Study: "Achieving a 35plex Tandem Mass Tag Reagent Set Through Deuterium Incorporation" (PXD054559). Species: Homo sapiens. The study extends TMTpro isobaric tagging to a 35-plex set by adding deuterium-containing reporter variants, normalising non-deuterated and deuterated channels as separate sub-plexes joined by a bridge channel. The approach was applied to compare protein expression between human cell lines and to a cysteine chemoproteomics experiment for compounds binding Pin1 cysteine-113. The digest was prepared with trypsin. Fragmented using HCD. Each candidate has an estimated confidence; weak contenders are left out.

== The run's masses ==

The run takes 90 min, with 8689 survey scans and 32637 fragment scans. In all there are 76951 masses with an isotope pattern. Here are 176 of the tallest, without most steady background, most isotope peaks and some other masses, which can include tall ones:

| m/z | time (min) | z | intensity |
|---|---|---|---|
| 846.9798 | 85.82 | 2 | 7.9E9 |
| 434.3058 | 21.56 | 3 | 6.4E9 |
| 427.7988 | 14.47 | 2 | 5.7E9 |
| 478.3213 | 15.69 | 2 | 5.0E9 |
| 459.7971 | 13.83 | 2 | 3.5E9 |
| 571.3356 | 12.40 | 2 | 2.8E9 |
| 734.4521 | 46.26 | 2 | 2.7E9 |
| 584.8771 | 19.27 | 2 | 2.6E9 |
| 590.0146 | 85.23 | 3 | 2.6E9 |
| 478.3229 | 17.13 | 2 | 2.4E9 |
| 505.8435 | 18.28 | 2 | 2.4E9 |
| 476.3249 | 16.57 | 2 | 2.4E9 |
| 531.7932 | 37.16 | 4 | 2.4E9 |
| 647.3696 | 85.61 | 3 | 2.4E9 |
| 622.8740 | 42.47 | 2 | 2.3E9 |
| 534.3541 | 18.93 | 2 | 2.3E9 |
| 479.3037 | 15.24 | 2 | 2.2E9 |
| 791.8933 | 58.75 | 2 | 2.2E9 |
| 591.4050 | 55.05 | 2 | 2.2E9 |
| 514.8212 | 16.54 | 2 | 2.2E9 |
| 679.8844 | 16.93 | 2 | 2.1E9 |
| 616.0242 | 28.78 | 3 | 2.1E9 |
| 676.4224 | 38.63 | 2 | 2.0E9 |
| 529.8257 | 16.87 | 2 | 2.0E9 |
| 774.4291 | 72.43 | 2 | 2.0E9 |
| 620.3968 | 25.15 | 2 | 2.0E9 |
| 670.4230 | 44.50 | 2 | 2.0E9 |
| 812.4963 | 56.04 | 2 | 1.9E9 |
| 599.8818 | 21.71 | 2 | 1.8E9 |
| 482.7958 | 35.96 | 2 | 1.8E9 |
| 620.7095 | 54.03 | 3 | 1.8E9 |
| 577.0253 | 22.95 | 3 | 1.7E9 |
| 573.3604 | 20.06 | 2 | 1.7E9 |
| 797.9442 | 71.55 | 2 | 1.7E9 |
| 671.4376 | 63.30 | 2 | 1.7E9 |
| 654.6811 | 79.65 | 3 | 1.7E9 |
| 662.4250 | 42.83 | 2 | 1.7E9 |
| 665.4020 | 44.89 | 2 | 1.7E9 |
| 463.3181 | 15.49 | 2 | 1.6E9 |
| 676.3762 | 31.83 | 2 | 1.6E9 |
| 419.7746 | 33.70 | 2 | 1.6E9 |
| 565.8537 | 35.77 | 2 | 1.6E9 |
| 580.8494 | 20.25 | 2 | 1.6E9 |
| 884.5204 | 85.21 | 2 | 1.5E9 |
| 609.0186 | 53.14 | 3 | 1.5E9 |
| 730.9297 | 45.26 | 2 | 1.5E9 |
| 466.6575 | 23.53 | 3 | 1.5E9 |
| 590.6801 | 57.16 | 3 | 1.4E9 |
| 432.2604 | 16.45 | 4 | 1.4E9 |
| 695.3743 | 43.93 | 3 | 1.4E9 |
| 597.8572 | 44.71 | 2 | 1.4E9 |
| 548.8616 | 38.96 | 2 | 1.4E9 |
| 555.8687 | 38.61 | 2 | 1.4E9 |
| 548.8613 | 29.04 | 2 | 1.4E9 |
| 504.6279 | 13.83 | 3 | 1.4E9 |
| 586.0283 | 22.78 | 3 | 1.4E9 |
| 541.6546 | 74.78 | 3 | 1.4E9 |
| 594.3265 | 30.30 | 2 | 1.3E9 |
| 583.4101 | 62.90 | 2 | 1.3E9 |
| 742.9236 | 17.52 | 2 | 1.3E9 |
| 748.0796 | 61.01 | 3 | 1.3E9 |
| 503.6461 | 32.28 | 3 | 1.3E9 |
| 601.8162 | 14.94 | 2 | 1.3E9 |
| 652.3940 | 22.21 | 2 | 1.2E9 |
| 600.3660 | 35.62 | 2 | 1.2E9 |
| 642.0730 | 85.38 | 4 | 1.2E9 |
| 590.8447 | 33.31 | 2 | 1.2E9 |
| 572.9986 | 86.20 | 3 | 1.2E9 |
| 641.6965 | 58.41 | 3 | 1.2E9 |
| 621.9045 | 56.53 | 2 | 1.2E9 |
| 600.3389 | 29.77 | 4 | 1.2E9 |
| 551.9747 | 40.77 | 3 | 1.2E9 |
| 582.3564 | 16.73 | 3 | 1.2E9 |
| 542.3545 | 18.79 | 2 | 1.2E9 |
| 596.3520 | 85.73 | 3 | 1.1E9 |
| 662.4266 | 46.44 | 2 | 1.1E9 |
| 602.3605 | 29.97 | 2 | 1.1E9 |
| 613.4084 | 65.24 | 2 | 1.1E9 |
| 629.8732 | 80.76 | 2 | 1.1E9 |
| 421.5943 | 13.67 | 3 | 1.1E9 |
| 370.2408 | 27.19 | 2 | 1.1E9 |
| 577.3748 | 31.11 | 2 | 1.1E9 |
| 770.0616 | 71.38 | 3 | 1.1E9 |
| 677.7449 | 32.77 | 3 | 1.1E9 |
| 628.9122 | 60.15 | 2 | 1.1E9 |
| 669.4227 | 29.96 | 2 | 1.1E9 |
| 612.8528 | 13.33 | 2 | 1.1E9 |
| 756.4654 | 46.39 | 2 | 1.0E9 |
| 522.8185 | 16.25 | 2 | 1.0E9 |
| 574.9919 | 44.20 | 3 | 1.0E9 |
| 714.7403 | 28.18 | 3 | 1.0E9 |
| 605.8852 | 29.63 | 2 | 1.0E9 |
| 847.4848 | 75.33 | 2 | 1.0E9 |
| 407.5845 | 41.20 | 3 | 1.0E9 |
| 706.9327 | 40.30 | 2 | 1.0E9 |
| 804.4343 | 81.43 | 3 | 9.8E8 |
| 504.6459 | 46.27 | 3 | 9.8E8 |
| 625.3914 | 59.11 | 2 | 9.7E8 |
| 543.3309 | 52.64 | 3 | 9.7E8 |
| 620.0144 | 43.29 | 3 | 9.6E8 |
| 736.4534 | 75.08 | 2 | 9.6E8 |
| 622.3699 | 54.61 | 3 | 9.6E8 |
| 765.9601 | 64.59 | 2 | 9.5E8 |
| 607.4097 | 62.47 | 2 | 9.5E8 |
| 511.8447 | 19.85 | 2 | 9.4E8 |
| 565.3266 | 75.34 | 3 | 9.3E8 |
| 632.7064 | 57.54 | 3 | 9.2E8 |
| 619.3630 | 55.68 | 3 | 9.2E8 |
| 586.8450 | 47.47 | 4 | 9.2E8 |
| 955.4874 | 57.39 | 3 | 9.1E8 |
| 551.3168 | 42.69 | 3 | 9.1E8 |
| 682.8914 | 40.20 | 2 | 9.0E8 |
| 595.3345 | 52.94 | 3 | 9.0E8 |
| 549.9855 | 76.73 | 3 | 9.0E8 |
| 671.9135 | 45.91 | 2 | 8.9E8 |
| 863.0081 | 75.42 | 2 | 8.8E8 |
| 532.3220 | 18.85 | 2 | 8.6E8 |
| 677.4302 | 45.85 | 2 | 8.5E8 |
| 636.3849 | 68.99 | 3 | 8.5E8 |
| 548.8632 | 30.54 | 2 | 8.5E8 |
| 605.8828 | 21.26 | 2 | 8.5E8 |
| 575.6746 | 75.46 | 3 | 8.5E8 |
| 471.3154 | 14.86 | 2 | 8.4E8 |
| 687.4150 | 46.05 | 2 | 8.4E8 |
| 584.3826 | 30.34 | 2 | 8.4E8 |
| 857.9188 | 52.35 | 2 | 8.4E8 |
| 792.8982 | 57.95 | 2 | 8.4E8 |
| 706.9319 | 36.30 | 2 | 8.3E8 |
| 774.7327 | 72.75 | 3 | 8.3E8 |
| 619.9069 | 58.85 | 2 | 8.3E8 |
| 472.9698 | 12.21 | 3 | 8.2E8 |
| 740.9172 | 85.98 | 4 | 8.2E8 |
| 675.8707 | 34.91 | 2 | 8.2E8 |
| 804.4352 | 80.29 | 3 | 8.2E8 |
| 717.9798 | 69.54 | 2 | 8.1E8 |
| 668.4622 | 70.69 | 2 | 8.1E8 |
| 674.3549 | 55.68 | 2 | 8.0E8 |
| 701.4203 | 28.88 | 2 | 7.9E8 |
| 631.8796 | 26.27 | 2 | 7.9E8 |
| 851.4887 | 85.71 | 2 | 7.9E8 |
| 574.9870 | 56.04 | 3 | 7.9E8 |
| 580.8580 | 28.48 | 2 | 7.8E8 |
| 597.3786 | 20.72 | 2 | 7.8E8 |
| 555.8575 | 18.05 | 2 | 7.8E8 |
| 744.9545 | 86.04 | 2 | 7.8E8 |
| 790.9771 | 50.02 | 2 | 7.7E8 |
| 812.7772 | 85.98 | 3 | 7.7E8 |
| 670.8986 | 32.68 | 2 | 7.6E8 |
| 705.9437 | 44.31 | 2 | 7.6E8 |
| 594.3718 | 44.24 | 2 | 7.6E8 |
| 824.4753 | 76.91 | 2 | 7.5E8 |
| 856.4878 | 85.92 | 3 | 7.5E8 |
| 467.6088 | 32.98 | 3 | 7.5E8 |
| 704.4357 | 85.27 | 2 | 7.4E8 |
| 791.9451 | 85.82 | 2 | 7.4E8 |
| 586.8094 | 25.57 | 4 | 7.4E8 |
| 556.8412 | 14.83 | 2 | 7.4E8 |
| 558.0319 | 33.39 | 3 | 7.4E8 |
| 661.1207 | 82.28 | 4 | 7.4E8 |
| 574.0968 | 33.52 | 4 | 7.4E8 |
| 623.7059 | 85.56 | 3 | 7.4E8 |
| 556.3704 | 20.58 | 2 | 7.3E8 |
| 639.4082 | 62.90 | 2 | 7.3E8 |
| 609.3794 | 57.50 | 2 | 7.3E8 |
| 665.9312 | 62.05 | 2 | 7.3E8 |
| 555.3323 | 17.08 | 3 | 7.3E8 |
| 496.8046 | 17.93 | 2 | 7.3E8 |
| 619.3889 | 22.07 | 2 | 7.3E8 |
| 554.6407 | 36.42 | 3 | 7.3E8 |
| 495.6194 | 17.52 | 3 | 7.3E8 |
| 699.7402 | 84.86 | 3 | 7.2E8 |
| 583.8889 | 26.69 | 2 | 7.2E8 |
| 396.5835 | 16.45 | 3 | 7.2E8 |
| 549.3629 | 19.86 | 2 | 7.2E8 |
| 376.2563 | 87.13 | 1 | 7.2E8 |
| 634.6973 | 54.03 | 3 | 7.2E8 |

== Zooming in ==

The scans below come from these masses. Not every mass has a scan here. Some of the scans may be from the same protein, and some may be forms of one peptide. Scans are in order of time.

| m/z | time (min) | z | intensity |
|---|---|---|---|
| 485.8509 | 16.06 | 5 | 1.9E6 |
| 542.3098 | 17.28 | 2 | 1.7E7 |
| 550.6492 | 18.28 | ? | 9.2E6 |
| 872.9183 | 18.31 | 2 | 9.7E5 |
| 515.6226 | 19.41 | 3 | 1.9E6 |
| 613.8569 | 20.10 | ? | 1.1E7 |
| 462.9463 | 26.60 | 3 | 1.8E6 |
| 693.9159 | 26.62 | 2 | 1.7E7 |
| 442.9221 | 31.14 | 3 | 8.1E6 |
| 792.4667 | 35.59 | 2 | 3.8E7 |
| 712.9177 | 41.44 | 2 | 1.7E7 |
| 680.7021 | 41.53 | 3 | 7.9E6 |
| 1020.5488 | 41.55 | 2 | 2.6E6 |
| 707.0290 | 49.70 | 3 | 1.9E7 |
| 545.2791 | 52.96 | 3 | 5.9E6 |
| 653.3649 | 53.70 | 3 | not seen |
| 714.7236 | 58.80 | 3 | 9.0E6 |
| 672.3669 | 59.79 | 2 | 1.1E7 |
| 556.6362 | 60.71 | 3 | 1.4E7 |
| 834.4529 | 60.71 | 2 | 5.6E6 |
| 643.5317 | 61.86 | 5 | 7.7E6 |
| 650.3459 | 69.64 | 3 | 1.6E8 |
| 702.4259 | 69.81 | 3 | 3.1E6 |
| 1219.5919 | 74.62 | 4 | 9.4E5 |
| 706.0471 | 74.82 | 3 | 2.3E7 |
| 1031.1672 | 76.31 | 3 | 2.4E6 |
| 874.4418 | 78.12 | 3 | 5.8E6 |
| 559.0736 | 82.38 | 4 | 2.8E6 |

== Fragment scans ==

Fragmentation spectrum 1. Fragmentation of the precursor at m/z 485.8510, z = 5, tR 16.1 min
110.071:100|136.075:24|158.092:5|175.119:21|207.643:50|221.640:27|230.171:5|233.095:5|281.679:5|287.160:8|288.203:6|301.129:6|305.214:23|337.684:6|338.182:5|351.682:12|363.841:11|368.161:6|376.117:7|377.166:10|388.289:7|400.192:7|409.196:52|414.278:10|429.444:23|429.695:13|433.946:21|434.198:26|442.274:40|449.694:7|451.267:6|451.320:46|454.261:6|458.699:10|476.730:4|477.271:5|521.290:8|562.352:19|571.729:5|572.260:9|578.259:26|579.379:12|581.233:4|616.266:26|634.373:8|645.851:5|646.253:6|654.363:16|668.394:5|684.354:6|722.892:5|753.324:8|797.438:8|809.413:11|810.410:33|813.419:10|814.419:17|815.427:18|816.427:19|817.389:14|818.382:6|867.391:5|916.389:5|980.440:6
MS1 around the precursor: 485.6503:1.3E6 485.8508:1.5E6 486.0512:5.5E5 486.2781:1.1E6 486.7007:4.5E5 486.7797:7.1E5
Marked peaks: y1 (451.320), y2 (579.379), y8^2+ (654.363), y9^2+ (722.892), b1 (442.274), b1^2+ (221.640), b2^2+ (287.160), b3^2+ (351.682), b4 (817.389), b4^2+ (409.196), b5 (980.440), b11^3+ (578.259), y2-17 (562.352), y2-17^2+ (281.679), y8-17^2+ (645.851), b4-18^2+ (400.192), a1 (414.278), int YH (301.129), int MED (376.117), immonium H (110.071), immonium Y (136.075), intact tag (305.214)
First choice: (+304.21)-HMEDYHTDRQDIQK(+304.21) selected as M+1 - secure
Protein: Isoform 1 of Rho guanine nucleotide exchange factor 7 (ARHGEF7, Q14155-1) (or a close relative)

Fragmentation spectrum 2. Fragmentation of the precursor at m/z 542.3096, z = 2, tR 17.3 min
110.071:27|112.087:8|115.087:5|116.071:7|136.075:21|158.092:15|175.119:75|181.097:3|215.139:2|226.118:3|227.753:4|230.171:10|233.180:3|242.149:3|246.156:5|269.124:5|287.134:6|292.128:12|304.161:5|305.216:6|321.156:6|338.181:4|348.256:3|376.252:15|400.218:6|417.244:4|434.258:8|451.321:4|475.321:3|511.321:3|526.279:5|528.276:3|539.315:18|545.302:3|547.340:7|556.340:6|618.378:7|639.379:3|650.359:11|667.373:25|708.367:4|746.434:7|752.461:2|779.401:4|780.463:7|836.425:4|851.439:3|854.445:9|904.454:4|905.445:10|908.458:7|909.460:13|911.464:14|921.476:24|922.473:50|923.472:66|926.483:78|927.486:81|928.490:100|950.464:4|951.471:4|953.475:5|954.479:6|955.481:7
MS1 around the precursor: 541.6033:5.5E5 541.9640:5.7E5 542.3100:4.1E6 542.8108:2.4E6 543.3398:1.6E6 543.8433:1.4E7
Marked peaks: y1 (175.119), y2 (338.181), y6 (650.359), b1 (434.258), b2 (547.340), b3 (618.378), b5 (746.434), y1-17 (158.092), y2-17 (321.156), immonium R-17 (112.087), immonium Y (136.075), intact tag (305.216)
First choice: (+304.21)-ELAAGYR - probable
Protein: Carboxypeptidase D (CPD, O75976)

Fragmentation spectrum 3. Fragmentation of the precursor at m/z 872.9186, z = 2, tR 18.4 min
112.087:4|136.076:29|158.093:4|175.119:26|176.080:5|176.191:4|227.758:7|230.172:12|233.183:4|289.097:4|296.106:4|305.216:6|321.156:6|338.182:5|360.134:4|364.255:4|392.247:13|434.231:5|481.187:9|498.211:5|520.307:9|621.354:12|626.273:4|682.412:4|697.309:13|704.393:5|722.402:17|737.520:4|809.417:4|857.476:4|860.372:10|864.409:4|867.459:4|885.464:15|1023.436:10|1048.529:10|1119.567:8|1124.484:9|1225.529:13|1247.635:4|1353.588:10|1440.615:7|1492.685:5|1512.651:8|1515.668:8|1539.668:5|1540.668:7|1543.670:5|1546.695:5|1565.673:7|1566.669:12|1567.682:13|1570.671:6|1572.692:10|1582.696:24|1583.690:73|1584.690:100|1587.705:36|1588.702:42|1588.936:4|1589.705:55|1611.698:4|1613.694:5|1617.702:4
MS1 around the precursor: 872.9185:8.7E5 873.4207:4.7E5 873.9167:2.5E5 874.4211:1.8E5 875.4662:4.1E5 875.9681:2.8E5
Marked peaks: y1 (175.119), y2 (338.182), y3 (498.211), y4 (626.273), y5 (697.309), y6 (860.372), y7 (1023.436), y8 (1124.484), y9 (1225.529), y10 (1353.588), b1 (392.247), b2 (520.307), b3 (621.354), b4 (722.402), b5 (885.464), b6 (1048.529), b7 (1119.567), y1-17 (158.093), y2-17 (321.156), y3-17 (481.187), b4-18 (704.393), b5-18 (867.459), a1 (364.255), prec-17^2+ (864.409), int AQC(+57.02) (360.134), immonium R-17 (112.087), immonium Y (136.076), intact tag (305.216)
First choice: (+304.21)-SQTTYYAQC(+57.02)YR - secure
Protein: Endophilin-B2 (SH3GLB2, Q9NR46)

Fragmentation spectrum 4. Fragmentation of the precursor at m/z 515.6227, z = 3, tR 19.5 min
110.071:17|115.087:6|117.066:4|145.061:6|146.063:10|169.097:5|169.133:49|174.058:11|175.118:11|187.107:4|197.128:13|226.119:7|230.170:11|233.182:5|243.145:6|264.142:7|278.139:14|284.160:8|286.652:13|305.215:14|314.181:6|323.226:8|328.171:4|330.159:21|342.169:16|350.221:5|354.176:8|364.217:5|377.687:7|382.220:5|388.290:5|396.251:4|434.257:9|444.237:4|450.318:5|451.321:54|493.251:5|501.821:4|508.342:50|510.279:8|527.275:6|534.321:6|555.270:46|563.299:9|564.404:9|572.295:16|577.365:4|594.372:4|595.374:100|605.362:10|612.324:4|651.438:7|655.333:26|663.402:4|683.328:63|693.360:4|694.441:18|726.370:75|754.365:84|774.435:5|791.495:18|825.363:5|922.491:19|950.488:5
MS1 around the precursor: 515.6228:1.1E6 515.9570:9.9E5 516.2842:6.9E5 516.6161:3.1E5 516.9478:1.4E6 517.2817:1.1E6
Marked peaks: y1 (451.321), y2 (508.342), y3 (595.374), y4 (694.441), y5 (791.495), y5^2+ (396.251), b1 (174.058), b2 (330.159), b4 (555.270), b4^2+ (278.139), b5 (683.328), b5^2+ (342.169), b6 (754.365), b6^2+ (377.687), b8 (950.488), y3-18 (577.365), a1 (146.063), a4 (527.275), a5 (655.333), a6 (726.370), a8 (922.491), int SG-28 (117.066), int SG (145.061), int AP (169.097), int PV-28 (169.133), int VS (187.107), int PV (197.128), int PQ (226.119), int PVS (284.160), int PQQ (354.176), int RPQ (382.220), int RPQQ (510.279), intact tag (305.215)
First choice: (+42.01)-MRPQQAPVSGK(+304.21) - secure
Protein: Golgin subfamily A member 7 (GOLGA7, Q7Z5G4)

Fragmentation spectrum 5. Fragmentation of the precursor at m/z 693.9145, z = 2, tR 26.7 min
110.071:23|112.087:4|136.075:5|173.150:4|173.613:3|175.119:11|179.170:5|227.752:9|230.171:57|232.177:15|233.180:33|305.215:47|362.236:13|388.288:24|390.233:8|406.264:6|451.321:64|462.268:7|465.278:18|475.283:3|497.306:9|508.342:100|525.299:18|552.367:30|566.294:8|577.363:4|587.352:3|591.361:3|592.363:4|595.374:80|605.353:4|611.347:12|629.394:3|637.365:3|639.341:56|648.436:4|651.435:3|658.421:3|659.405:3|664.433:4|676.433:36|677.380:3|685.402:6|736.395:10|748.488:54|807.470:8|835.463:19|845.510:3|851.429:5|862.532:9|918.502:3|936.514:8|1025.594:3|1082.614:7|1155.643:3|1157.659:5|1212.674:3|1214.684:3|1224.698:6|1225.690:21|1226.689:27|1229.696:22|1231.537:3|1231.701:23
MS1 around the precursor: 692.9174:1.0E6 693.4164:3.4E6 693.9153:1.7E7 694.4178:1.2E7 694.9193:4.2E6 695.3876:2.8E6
Marked peaks: y1 (451.321), y2 (552.367), y3 (651.435), y4 (748.488), y5 (862.532), y6 (1025.594), b1 (362.236), b2 (525.299), b3 (639.341), b4 (736.395), b5 (835.463), b6 (936.514), y5-17 (845.510), b6-18 (918.502), a2 (497.306), a3 (611.347), a5 (807.470), prec-17^2+ (685.402), immonium Y (136.075), intact tag (305.215)
First choice: (+304.21)-GYNPVTK(+304.21) - secure
Protein: Carboxypeptidase D (CPD, O75976)

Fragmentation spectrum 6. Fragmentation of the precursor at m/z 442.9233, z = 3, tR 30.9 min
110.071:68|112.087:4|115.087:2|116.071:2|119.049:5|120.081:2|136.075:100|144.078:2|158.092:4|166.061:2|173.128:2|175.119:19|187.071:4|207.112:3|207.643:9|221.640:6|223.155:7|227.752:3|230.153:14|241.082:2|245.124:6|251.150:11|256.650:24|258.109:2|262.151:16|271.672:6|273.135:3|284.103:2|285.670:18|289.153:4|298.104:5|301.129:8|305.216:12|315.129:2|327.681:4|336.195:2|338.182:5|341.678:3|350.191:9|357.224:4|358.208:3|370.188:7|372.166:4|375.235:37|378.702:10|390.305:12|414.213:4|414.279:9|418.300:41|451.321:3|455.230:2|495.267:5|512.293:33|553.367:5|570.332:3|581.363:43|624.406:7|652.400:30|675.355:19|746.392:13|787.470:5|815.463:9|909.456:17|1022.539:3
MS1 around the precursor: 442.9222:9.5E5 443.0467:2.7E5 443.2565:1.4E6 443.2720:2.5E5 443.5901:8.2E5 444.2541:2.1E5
Marked peaks: y1 (175.119), y2 (262.151), y3 (375.235), y4 (512.293), y4^2+ (256.650), y5 (675.355), y5^2+ (338.182), y6 (746.392), y7 (909.456), y7^2+ (455.230), b1 (418.300), b2 (581.363), b3 (652.400), b4 (815.463), y1-17 (158.092), y2-17 (245.124), y3-18 (357.224), y3-17 (358.208), y4-17 (495.267), a1 (390.305), a2 (553.367), a3 (624.406), a4 (787.470), int HL-28 (223.155), int HL (251.150), int YH-28 (273.135), int YH (301.129), int AYH (372.166), int YHL (414.213), immonium H (110.071), immonium R-17 (112.087), immonium Y (136.075), intact tag (305.216)
First choice: (+304.21)-LYAYHLSR - secure
Protein: Dipeptidyl peptidase 3 (DPP3, Q9NY33)

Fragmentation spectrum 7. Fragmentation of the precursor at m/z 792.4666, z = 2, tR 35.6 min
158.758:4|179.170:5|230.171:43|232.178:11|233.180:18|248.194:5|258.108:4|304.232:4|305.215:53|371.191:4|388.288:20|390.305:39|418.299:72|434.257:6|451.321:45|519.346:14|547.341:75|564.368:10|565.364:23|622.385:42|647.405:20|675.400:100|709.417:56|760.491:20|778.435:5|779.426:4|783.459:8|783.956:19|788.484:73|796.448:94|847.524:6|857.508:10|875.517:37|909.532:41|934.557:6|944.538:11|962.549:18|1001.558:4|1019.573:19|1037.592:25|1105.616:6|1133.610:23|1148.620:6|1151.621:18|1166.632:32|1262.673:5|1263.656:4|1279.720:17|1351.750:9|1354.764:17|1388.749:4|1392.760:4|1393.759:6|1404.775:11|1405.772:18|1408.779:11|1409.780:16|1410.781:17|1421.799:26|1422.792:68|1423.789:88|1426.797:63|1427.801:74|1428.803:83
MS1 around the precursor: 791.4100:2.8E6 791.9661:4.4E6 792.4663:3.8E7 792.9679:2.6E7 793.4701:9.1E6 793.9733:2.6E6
Marked peaks: y1 (451.321), y2 (565.364), y3 (622.385), y4 (709.417), y5 (796.448), y6 (909.532), y7 (1037.592), y8 (1166.632), b1 (418.299), b2 (547.341), b3 (675.400), b4 (788.484), b5 (875.517), b6 (962.549), b7 (1019.573), b8 (1133.610), y5-18 (778.435), y5-17 (779.426), y8-18 (1148.620), b5-18 (857.508), b6-18 (944.538), b7-18 (1001.558), a1 (390.305), a2 (519.346), a3 (647.405), a4 (760.491), a5 (847.524), a6 (934.557), a8 (1105.616), prec-18^2+ (783.459), prec-17^2+ (783.956), int EQ (258.108), int EQL (371.191), intact tag (305.215)
First choice: (+304.21)-LEQLSSGNK(+304.21) - secure
Protein: CCAAT/enhancer-binding protein zeta (CEBPZ, Q03701)

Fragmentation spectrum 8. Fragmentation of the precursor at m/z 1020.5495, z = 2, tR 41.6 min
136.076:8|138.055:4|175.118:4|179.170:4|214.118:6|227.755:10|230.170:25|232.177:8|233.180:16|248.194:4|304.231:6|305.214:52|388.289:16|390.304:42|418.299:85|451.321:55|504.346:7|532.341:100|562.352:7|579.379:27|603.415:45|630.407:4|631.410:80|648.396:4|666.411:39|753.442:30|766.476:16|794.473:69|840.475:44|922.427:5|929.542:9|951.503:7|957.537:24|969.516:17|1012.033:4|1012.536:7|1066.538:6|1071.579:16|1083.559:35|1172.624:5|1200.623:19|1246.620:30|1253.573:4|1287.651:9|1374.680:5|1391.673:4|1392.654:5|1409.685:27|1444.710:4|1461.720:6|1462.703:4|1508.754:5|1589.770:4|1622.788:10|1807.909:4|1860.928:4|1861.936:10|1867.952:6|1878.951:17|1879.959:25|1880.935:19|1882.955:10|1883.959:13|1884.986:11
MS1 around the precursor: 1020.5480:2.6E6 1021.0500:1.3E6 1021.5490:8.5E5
Marked peaks: y1 (451.321), y2 (579.379), y3 (666.411), y4 (753.442), y5 (840.475), y6 (969.516), y7 (1083.559), y8 (1246.620), y9 (1409.685), y10 (1508.754), y11 (1622.788), b1 (418.299), b2 (532.341), b3 (631.410), b4 (794.473), b5 (957.537), b6 (1071.579), b7 (1200.623), b8 (1287.651), b9 (1374.680), b10 (1461.720), b11 (1589.770), y2-17 (562.352), y3-18 (648.396), y6-18 (951.503), y7-17 (1066.538), y9-18 (1391.673), y9-17 (1392.654), a1 (390.304), a2 (504.346), a3 (603.415), a4 (766.476), a5 (929.542), a7 (1172.624), prec-17^2+ (1012.033), int NV (214.118), immonium Y (136.076), intact tag (305.214), prec-17^2+ iso1 (1012.536)
First choice: (+304.21)-INVYYNESSSQK(+304.21) - secure
Protein: Tubulin beta-6 chain (TUBB6, Q9BUF5)

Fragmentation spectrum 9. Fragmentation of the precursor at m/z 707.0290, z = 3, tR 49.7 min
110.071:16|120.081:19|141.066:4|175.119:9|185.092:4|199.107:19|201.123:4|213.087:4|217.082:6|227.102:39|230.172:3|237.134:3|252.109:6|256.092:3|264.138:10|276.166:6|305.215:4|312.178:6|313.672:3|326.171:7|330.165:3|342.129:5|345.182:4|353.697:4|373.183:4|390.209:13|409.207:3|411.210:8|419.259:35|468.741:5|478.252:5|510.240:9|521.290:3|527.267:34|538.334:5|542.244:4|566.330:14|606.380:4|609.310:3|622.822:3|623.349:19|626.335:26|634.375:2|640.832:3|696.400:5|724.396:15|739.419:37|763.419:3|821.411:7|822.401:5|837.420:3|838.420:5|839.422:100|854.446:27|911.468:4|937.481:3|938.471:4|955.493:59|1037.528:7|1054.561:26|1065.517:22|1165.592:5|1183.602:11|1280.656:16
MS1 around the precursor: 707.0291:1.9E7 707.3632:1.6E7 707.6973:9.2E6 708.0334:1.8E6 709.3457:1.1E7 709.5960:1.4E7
Marked peaks: y1 (175.119), y2 (276.166), y3 (390.209), y4 (527.267), y4^2+ (264.138), y5 (626.335), y5^2+ (313.672), y6 (739.419), y7 (854.446), y8 (955.493), y8^2+ (478.252), y9 (1054.561), y10 (1183.602), y11 (1280.656), y11^2+ (640.832), b1 (419.259), b2 (566.330), b3 (623.349), b4 (724.396), b5 (839.422), b7 (1065.517), y3-17 (373.183), y4-17 (510.240), y5-17 (609.310), y7-17 (837.420), y8-18 (937.481), y8-17 (938.471), y9-17 (1037.528), y10-18 (1165.592), b5-18 (821.411), b5-17 (822.401), a2 (538.334), a4 (696.400), int DP-28 (185.092), int PE-28 (199.107), int VT (201.123), int DP (213.087), int TD (217.082), int PE (227.102), int VH (237.134), int HN (252.109), int PEV (326.171), int EVT (330.165), int DPE (342.129), int PEVTD (542.244), immonium H (110.071), immonium F (120.081), intact tag (305.215)
First choice: (+304.21)-NFGTDPEVTDLVHNTR - secure
Protein: Carboxypeptidase D (CPD, O75976)

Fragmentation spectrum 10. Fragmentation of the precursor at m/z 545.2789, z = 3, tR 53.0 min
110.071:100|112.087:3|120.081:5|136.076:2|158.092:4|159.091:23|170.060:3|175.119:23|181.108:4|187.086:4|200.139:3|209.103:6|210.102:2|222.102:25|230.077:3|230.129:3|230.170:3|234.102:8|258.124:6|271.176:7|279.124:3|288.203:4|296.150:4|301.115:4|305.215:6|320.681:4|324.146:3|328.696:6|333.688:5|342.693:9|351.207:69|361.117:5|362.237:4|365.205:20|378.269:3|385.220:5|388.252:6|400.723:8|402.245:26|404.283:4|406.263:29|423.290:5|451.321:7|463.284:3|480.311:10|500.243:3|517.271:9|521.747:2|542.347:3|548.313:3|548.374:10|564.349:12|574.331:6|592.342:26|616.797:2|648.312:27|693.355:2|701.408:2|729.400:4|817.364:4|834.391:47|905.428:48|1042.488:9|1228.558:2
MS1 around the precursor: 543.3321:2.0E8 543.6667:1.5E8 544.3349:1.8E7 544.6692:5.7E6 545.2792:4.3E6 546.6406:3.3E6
Marked peaks: y1 (175.119), y2 (288.203), y3 (402.245), y4 (517.271), y5 (648.312), y6 (834.391), y7 (905.428), y8 (1042.488), y8^2+ (521.747), y9 (1228.558), b1 (406.263), b2 (592.342), b3 (729.400), b3^2+ (365.205), b4^2+ (400.723), b7^2+ (616.797), y1-17 (158.092), y2-17 (271.176), y3-17 (385.220), y4-17 (500.243), y6-17 (817.364), b2-18 (574.331), a1 (378.269), a2 (564.349), a3 (701.408), int HA-28 (181.108), int HA (209.103), int DN (230.077), int AW-28 (230.129), int AW (258.124), int WH-28 (296.150), int WH (324.146), int MDN (361.117), immonium H (110.071), immonium R-17 (112.087), immonium W (159.091), intact tag (305.215)
First choice: (+304.21)-TWHAWMDNIR - secure
Protein: Valine--tRNA ligase (VARS1, P26640)

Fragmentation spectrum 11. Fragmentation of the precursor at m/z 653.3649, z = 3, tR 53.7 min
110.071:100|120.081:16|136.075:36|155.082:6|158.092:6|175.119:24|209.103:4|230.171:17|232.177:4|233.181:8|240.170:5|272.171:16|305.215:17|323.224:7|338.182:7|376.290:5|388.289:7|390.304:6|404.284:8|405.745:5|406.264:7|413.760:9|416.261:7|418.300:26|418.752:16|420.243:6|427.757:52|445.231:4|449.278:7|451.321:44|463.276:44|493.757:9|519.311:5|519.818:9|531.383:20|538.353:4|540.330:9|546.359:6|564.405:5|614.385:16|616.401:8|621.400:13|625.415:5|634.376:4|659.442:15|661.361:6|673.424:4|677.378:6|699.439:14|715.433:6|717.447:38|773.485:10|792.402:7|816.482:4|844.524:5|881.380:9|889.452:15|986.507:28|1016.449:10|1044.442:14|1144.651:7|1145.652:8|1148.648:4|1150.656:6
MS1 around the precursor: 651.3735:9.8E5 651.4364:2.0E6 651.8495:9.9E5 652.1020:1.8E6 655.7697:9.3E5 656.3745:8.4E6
Marked peaks: y1 (175.119), y6 (661.361), y7 (792.402), y8 (889.452), y8^2+ (445.231), y9 (986.507), y9^2+ (493.757), b1 (418.300), b2 (531.383), b3 (659.442), b4 (773.485), b5 (844.524), y1-17 (158.092), a1 (390.304), intact tag (305.215)
First choice: (+304.21)-LLQNAQPPMVTNTAR - secure
Protein: Fidgetin-like protein 1 (FIGNL1, Q6PIW4)

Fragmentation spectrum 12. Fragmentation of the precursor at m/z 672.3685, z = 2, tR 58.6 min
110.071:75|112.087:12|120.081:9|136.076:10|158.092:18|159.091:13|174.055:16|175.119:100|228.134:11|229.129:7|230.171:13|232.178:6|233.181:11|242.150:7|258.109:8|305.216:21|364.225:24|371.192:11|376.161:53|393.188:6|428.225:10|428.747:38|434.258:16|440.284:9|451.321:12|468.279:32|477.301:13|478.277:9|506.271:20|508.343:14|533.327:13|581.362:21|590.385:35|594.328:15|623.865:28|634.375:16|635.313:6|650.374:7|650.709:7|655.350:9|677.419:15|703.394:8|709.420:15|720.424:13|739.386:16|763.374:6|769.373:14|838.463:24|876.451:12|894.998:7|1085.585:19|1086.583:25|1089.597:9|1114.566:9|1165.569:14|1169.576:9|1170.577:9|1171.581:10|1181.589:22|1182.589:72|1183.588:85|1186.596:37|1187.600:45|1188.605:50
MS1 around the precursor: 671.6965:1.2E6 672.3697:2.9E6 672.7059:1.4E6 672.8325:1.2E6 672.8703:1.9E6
Marked peaks: y1 (175.119), y2 (393.188), y3 (506.271), y4 (635.313), y5 (763.374), y6 (876.451), b1 (468.279), b2 (581.362), b3 (709.420), b4 (838.463), y1-17 (158.092), y2-17 (376.161), a1 (440.284), int IQE (371.192), immonium R-17 (112.087), immonium Y (136.076), immonium W (159.091), intact tag (305.216)
First choice: (+304.21)-YIQELW(+31.99)R - probable
Protein: Large ribosomal subunit protein eL15 (RPL15, P61313)

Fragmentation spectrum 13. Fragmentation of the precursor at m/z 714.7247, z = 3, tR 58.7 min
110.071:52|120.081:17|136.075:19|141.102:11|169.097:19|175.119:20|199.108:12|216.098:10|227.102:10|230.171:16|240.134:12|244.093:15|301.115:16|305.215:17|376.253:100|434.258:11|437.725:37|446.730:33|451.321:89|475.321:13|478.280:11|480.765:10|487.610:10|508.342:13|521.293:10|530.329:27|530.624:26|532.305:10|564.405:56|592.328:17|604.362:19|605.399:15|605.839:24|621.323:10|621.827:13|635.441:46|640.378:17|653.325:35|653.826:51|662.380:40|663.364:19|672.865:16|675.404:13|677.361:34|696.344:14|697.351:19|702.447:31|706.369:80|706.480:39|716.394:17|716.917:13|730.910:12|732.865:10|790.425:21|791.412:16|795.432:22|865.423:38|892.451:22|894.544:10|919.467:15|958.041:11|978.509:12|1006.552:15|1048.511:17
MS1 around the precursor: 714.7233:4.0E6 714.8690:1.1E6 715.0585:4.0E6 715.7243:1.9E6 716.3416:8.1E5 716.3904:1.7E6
Marked peaks: y1 (451.321), y2 (564.405), y3 (635.441), y4 (706.480), y6 (894.544), b1 (376.253), b3 (530.329), b4 (677.361), b5 (791.412), b6 (892.451), int DQG (301.115), intact tag (305.215)
First choice: (+304.21)-APGM(+15.99)NTIDQGMAALK(+304.21) - secure
Protein: YTH domain-containing family protein 2 (YTHDF2, Q9Y5A9)

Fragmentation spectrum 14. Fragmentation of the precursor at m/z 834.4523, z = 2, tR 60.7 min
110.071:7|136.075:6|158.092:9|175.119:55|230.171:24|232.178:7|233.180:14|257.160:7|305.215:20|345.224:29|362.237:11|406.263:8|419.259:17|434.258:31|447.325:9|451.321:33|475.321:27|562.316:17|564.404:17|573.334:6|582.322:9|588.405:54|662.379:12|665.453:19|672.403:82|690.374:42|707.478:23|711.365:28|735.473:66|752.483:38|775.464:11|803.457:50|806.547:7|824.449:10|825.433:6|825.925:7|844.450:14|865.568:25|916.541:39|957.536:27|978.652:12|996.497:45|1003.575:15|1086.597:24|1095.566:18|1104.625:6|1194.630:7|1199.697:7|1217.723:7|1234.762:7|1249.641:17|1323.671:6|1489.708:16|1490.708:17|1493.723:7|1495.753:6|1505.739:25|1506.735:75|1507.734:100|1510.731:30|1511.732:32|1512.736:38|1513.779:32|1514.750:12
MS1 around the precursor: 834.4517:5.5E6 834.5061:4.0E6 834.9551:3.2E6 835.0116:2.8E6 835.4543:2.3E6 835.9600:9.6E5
Marked peaks: y1 (175.119), y3 (345.224), y5 (573.334), y6 (672.403), y8 (844.450), y9 (957.536), y11 (1249.641), b1 (419.259), b2 (582.322), b3 (711.365), b4 (824.449), b6 (996.497), b7 (1095.566), b8 (1194.630), b9 (1323.671), y1-17 (158.092), y2-17 (257.160), immonium Y (136.075), intact tag (305.215)
First choice: (+304.21)-NYELGDVVEAVR - secure
Protein: E3 ubiquitin-protein ligase RNF31 (RNF31, Q96EP0)

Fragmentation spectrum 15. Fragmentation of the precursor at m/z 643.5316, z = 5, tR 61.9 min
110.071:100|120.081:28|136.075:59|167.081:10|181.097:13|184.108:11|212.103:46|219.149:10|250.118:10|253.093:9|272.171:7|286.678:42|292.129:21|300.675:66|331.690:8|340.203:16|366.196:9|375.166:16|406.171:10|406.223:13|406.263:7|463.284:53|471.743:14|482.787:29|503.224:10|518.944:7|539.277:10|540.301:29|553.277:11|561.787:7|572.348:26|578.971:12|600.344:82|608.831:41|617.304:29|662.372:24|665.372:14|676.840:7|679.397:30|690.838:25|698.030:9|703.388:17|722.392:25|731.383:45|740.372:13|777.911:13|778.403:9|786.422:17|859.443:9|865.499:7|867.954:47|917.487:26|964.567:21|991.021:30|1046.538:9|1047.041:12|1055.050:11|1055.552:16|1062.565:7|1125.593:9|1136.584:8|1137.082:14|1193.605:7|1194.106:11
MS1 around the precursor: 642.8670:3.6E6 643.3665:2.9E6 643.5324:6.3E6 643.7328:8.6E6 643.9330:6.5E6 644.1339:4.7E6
Marked peaks: y2 (272.171), y6 (679.397), y6^2+ (340.203), y8 (865.499), y9 (964.567), y9^2+ (482.787), y10^2+ (540.301), y11^2+ (608.831), y11^3+ (406.223), y12^2+ (665.372), y13^2+ (722.392), y14^2+ (786.422), y15^2+ (867.954), y15^3+ (578.971), y16^2+ (917.487), y17^2+ (991.021), y18^2+ (1055.050), y19^2+ (1136.584), y20^2+ (1193.605), b1 (406.263), b2 (463.284), b3 (600.344), b3^2+ (300.675), b4 (731.383), b4^2+ (366.196), b6^2+ (471.743), b7^2+ (553.277), b8^2+ (617.304), b9^2+ (690.838), b10^2+ (740.372), y6-17 (662.372), y6-17^2+ (331.690), y10-17 (1062.565), y14-17^2+ (777.911), y15-17^2+ (859.443), y18-17^2+ (1046.538), a3 (572.348), a4 (703.388), int PN-28 (184.108), int PN (212.103), int HD (253.093), int YQ (292.129), int PNY (375.166), int NYQ (406.171), int PNYQ (503.224), immonium H (110.071), immonium F (120.081), immonium Y (136.075), y18-17^2+ iso1 (1047.041), y18^2+ iso1 (1055.552), y19^2+ iso1 (1137.082), y20^2+ iso1 (1194.106)
First choice: (+304.21)-TGHMPNYQFVYQNLHDVSVPGPRPR - secure
Protein: Up-regulator of cell proliferation (URGCP, Q8TCY9)

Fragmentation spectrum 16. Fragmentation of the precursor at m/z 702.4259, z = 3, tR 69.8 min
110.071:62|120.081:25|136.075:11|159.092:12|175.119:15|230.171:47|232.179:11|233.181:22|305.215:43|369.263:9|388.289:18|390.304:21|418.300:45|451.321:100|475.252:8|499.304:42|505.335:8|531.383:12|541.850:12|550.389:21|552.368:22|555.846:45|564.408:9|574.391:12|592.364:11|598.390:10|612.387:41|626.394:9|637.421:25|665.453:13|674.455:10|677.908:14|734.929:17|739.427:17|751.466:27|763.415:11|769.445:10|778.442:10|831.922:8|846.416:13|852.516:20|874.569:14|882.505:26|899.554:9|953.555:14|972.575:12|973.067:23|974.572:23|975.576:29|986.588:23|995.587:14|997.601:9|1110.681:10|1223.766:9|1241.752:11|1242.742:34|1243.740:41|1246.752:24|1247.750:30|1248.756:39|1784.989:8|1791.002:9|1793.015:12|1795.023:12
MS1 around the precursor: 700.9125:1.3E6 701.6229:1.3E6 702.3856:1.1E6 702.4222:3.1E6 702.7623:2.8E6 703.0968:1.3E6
Marked peaks: y1 (451.321), y2 (550.389), y3 (637.421), y4 (751.466), y5 (882.505), y6 (995.587), b1^2+ (369.263), b3 (997.601), b3^2+ (499.304), b4 (1110.681), b4^2+ (555.846), b5 (1223.766), b5^2+ (612.387), b6^2+ (677.908), b7^2+ (734.929), b8^2+ (778.442), b8-18^2+ (769.445), intact tag (305.215)
First choice: (+304.21)-K(+304.21)MELLMNSVK(+304.21) - secure
Protein: tRNA-uridine aminocarboxypropyltransferase 2 (DTWD2, Q8NBA8)

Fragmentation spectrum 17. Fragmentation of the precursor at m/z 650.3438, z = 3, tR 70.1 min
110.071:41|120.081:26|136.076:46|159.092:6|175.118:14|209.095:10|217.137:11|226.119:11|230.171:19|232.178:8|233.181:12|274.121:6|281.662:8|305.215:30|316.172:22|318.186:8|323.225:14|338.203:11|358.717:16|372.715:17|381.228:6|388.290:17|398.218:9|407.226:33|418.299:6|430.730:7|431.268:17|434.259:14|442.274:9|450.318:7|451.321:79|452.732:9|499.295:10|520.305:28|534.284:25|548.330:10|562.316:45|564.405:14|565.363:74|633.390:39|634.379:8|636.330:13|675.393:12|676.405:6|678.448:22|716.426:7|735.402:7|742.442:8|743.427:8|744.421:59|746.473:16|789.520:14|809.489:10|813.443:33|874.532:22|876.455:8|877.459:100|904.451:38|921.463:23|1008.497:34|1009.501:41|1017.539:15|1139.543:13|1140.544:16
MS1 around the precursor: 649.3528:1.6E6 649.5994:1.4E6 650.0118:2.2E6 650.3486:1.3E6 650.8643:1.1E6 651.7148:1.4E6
Marked peaks: y1 (451.321), y2 (565.363), y3 (678.448), y4 (809.489), b1 (434.259), b2 (562.316), b5 (877.459), b6 (1008.497), b7 (1139.543), b4-18 (744.421), intact tag (305.215), b6 iso1 (1009.501), b7 iso1 (1140.544)
First choice: (+304.21)-EQLSDMMMINK(+304.21) selected as M+1 - probable
Protein: Ras GTPase-activating-like protein IQGAP1 (IQGAP1, P46940)

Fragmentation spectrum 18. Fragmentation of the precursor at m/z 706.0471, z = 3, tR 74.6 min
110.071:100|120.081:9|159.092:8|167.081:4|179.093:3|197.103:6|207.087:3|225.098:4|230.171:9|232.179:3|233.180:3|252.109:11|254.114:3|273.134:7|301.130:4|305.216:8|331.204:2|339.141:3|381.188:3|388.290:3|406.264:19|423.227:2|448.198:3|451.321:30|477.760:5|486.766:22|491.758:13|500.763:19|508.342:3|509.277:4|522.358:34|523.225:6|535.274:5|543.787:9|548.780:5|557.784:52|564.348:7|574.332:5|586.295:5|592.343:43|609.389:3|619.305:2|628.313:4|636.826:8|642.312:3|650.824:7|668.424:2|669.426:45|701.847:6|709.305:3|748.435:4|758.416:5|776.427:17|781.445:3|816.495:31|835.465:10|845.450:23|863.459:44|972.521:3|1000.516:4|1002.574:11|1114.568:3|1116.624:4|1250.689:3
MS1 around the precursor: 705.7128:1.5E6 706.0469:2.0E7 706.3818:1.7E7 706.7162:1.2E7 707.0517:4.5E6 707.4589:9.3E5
Marked peaks: y1 (451.321), y2 (522.358), y3 (669.426), y4 (816.495), y5 (1002.574), y6 (1116.624), b1 (406.264), b2 (592.343), b4 (776.427), b5 (863.459), b6 (1000.516), b6^2+ (500.763), b7 (1114.568), b7^2+ (557.784), b8^2+ (650.824), b2-18 (574.332), b4-18 (758.416), b5-18 (845.450), b6-18^2+ (491.758), b7-18^2+ (548.780), b8-17^2+ (642.312), a2 (564.348), a4 (748.435), a5 (835.465), a6 (972.521), int SH-28 (197.103), int SH-18 (207.087), int SH (225.098), int HN (252.109), int NW-28 (273.134), int NW (301.130), int SHN (339.141), int NWF (448.198), int PSSHN (523.225), int PSSHNW (709.305), immonium H (110.071), immonium F (120.081), immonium W (159.092), intact tag (305.216)
First choice: (+304.21)-TWPSSHNWFFAK(+304.21) - secure
Protein: Protein CREG1 (CREG1, O75629)

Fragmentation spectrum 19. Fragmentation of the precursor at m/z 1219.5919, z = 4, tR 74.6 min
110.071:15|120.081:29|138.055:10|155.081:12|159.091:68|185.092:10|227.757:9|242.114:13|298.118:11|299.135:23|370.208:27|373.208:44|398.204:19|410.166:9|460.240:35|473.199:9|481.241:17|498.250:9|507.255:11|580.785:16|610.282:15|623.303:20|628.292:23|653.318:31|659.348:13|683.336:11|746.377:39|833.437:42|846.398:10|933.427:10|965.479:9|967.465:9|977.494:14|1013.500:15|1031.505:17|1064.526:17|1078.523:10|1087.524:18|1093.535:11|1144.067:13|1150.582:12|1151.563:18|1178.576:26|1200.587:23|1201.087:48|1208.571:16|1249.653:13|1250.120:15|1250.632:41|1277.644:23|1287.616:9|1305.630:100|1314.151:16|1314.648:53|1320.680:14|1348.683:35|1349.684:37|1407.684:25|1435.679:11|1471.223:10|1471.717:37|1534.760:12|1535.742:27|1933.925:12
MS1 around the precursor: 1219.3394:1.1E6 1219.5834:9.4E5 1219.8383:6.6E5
Marked peaks: -
First choice: no peptide assigned

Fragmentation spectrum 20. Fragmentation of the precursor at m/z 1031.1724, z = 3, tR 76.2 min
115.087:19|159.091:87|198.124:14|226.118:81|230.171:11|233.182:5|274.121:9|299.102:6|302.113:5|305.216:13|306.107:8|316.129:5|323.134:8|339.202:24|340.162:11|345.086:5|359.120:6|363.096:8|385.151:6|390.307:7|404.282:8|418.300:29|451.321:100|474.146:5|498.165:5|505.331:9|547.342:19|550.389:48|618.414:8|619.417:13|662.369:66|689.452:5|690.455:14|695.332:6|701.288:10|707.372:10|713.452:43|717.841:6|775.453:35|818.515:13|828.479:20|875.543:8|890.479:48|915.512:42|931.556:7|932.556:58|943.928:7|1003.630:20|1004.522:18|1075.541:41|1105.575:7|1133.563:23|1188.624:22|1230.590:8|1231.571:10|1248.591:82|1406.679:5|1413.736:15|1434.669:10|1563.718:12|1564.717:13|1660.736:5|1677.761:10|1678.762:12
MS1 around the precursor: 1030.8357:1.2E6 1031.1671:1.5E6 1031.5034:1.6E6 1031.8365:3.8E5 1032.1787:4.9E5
Marked peaks: y1 (451.321), y2 (550.389), y3 (713.452), y4 (828.479), y5 (915.512), y6 (1075.541), y7 (1188.624), y9 (1413.736), y9^2+ (707.372), b1 (418.300), b2 (547.342), b3 (662.369), b4 (775.453), b5 (890.479), b6 (1004.522), b7 (1133.563), b8 (1248.591), b9 (1434.669), b10 (1563.718), b11 (1677.761), b8-18 (1230.590), b8-17 (1231.571), b11-17 (1660.736), a1 (390.307), a7 (1105.575), a9 (1406.679), int PQ-28 (198.124), int PQ (226.118), int LC(+57.02) (274.121), int DW (302.113), int WE (316.129), int PQL (339.202), int NPQ (340.162), int C(+57.02)SD-18 (345.086), int DNE (359.120), int C(+57.02)SD (363.096), int DNED (474.146), int PQLC(+57.02)SD (701.288), immonium W (159.091), intact tag (305.216), b10 iso1 (1564.717), b11 iso1 (1678.762)
First choice: (+304.21)-IEDIDNEDWENPQLC(+57.02)SDYVK(+304.21) selected as M+1 - secure
Protein: G2/mitotic-specific cyclin-B2 (CCNB2, O95067)

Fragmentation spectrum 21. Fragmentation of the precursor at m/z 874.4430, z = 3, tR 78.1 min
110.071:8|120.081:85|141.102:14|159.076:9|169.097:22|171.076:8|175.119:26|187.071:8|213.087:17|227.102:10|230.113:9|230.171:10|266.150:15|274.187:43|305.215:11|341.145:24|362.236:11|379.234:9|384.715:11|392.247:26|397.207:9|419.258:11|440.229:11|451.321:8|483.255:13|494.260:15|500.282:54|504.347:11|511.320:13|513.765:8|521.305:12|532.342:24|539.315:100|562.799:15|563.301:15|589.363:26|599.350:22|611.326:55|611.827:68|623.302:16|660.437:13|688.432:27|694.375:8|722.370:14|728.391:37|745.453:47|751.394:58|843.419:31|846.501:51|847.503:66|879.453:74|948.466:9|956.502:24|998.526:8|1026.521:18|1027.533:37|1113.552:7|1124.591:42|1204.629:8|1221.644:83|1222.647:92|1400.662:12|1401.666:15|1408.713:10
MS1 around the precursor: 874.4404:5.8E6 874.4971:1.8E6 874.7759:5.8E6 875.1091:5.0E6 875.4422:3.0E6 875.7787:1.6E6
Marked peaks: y1 (175.119), y2 (274.187), y4 (500.282), y5 (599.350), y6 (728.391), y7 (843.419), y8 (956.502), y9 (1027.533), y10 (1124.591), y10^2+ (562.799), y11 (1221.644), y11^2+ (611.326), b1 (392.247), b2 (539.315), b4 (751.394), b5 (879.453), b6 (1026.521), b7 (1113.552), b10 (1400.662), y4-17 (483.255), y11-17 (1204.629), b2-18 (521.305), a2 (511.320), a6 (998.526), int PA-28 (141.102), int TG (159.076), int PA (169.097), int GE (187.071), int PD (213.087), int EP (227.102), int PPA (266.150), int PDQ (341.145), int PPAL (379.234), int PALD (397.207), int PPALD (494.260), int PPALDE (623.302), immonium F (120.081), intact tag (305.215), y10^2+ iso1 (563.301), y11^2+ iso1 (611.827), y11 iso1 (1222.647), b10 iso1 (1401.666)
First choice: (+304.21)-SFPDQFSTGEPPALDEVPEVR - secure
Protein: Carboxypeptidase D (CPD, O75976)

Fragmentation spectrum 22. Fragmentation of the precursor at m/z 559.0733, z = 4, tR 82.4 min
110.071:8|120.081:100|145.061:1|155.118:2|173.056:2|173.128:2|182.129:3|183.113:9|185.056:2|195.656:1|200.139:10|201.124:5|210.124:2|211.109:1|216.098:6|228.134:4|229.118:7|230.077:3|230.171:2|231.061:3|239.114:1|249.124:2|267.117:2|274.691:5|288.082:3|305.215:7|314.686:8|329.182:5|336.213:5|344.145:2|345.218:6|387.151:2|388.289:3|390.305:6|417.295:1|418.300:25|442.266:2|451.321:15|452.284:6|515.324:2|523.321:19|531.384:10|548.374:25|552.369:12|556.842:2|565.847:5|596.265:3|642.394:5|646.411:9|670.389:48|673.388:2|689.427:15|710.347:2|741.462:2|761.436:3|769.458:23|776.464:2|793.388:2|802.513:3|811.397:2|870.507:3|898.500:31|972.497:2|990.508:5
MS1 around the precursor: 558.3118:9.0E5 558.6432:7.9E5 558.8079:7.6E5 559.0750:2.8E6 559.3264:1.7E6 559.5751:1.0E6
Marked peaks: y1 (451.321), y2 (552.369), y3 (689.427), y3^2+ (345.218), y4 (802.513), y6^2+ (515.324), y7^2+ (565.847), b1 (418.300), b2 (531.384), b3 (646.411), b4 (761.436), b7 (990.508), y3-18^2+ (336.213), y7-18^2+ (556.842), b7-18 (972.497), a1 (390.305), int DGG (230.077), int DDG (288.082), int LTN (329.182), int LDD (344.145), int LTNL (442.266), immonium H (110.071), intact tag (305.215)
First choice: (+304.21)-ILDDGGDLTNLIHTK(+304.21) - secure
Protein: Adenosylhomocysteinase (AHCY, P23526)

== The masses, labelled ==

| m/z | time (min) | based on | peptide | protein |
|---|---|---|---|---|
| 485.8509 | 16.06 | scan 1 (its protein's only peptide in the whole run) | (+304.21)-HMEDYHTDRQDIQK(+304.21) selected as M+1 | ARHGEF7 (or a close relative) (rests on one peptide) |
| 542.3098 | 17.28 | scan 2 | (+304.21)-ELAAGYR | CPD |
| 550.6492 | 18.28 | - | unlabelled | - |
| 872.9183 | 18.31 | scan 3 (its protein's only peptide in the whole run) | (+304.21)-SQTTYYAQC(+57.02)YR | SH3GLB2 (rests on one peptide) |
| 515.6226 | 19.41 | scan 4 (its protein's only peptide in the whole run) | (+42.01)-MRPQQAPVSGK(+304.21) | GOLGA7 (rests on one peptide) |
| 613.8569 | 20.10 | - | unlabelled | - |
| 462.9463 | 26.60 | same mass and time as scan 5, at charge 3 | (+304.21)-GYNPVTK(+304.21) | CPD |
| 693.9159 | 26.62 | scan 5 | (+304.21)-GYNPVTK(+304.21) | CPD |
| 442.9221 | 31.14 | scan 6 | (+304.21)-LYAYHLSR | DPP3 |
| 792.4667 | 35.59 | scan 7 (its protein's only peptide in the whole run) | (+304.21)-LEQLSSGNK(+304.21) | CEBPZ (rests on one peptide) |
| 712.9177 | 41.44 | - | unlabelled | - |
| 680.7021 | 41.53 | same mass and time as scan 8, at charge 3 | (+304.21)-INVYYNESSSQK(+304.21) | TUBB6 |
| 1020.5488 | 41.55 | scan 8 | (+304.21)-INVYYNESSSQK(+304.21) | TUBB6 |
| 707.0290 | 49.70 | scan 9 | (+304.21)-NFGTDPEVTDLVHNTR | CPD |
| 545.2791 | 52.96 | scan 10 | (+304.21)-TWHAWMDNIR | VARS1 |
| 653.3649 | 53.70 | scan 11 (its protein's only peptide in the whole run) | (+304.21)-LLQNAQPPMVTNTAR | FIGNL1 (rests on one peptide) |
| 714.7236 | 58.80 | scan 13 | (+304.21)-APGM(+15.99)NTIDQGMAALK(+304.21) | YTHDF2 |
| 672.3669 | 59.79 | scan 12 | (+304.21)-YIQELW(+31.99)R | RPL15 |
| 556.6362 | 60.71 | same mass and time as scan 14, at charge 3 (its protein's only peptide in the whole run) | (+304.21)-NYELGDVVEAVR | RNF31 (rests on one peptide) |
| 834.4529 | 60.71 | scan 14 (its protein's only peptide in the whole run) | (+304.21)-NYELGDVVEAVR | RNF31 (rests on one peptide) |
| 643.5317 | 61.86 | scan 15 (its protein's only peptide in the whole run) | (+304.21)-TGHMPNYQFVYQNLHDVSVPGPRPR | URGCP (rests on one peptide) |
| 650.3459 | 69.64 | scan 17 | (+304.21)-EQLSDMMMINK(+304.21) selected as M+1 | IQGAP1 |
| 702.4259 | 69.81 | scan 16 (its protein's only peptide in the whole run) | (+304.21)-K(+304.21)MELLMNSVK(+304.21) | DTWD2 (rests on one peptide) |
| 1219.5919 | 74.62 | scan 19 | unlabelled | - |
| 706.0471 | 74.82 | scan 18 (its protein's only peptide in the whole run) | (+304.21)-TWPSSHNWFFAK(+304.21) | CREG1 (rests on one peptide) |
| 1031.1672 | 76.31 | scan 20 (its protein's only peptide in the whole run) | (+304.21)-IEDIDNEDWENPQLC(+57.02)SDYVK(+304.21) selected as M+1 | CCNB2 (rests on one peptide) |
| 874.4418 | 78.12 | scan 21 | (+304.21)-SFPDQFSTGEPPALDEVPEVR | CPD |
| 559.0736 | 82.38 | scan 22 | (+304.21)-ILDDGGDLTNLIHTK(+304.21) | AHCY |

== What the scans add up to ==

- Scans 2, 5, 9 and 21: 4 peptides of Carboxypeptidase D (CPD, O75976). These scans cover residues 155-161, 219-239, 584-599 and 848-854 of its 1380 residues.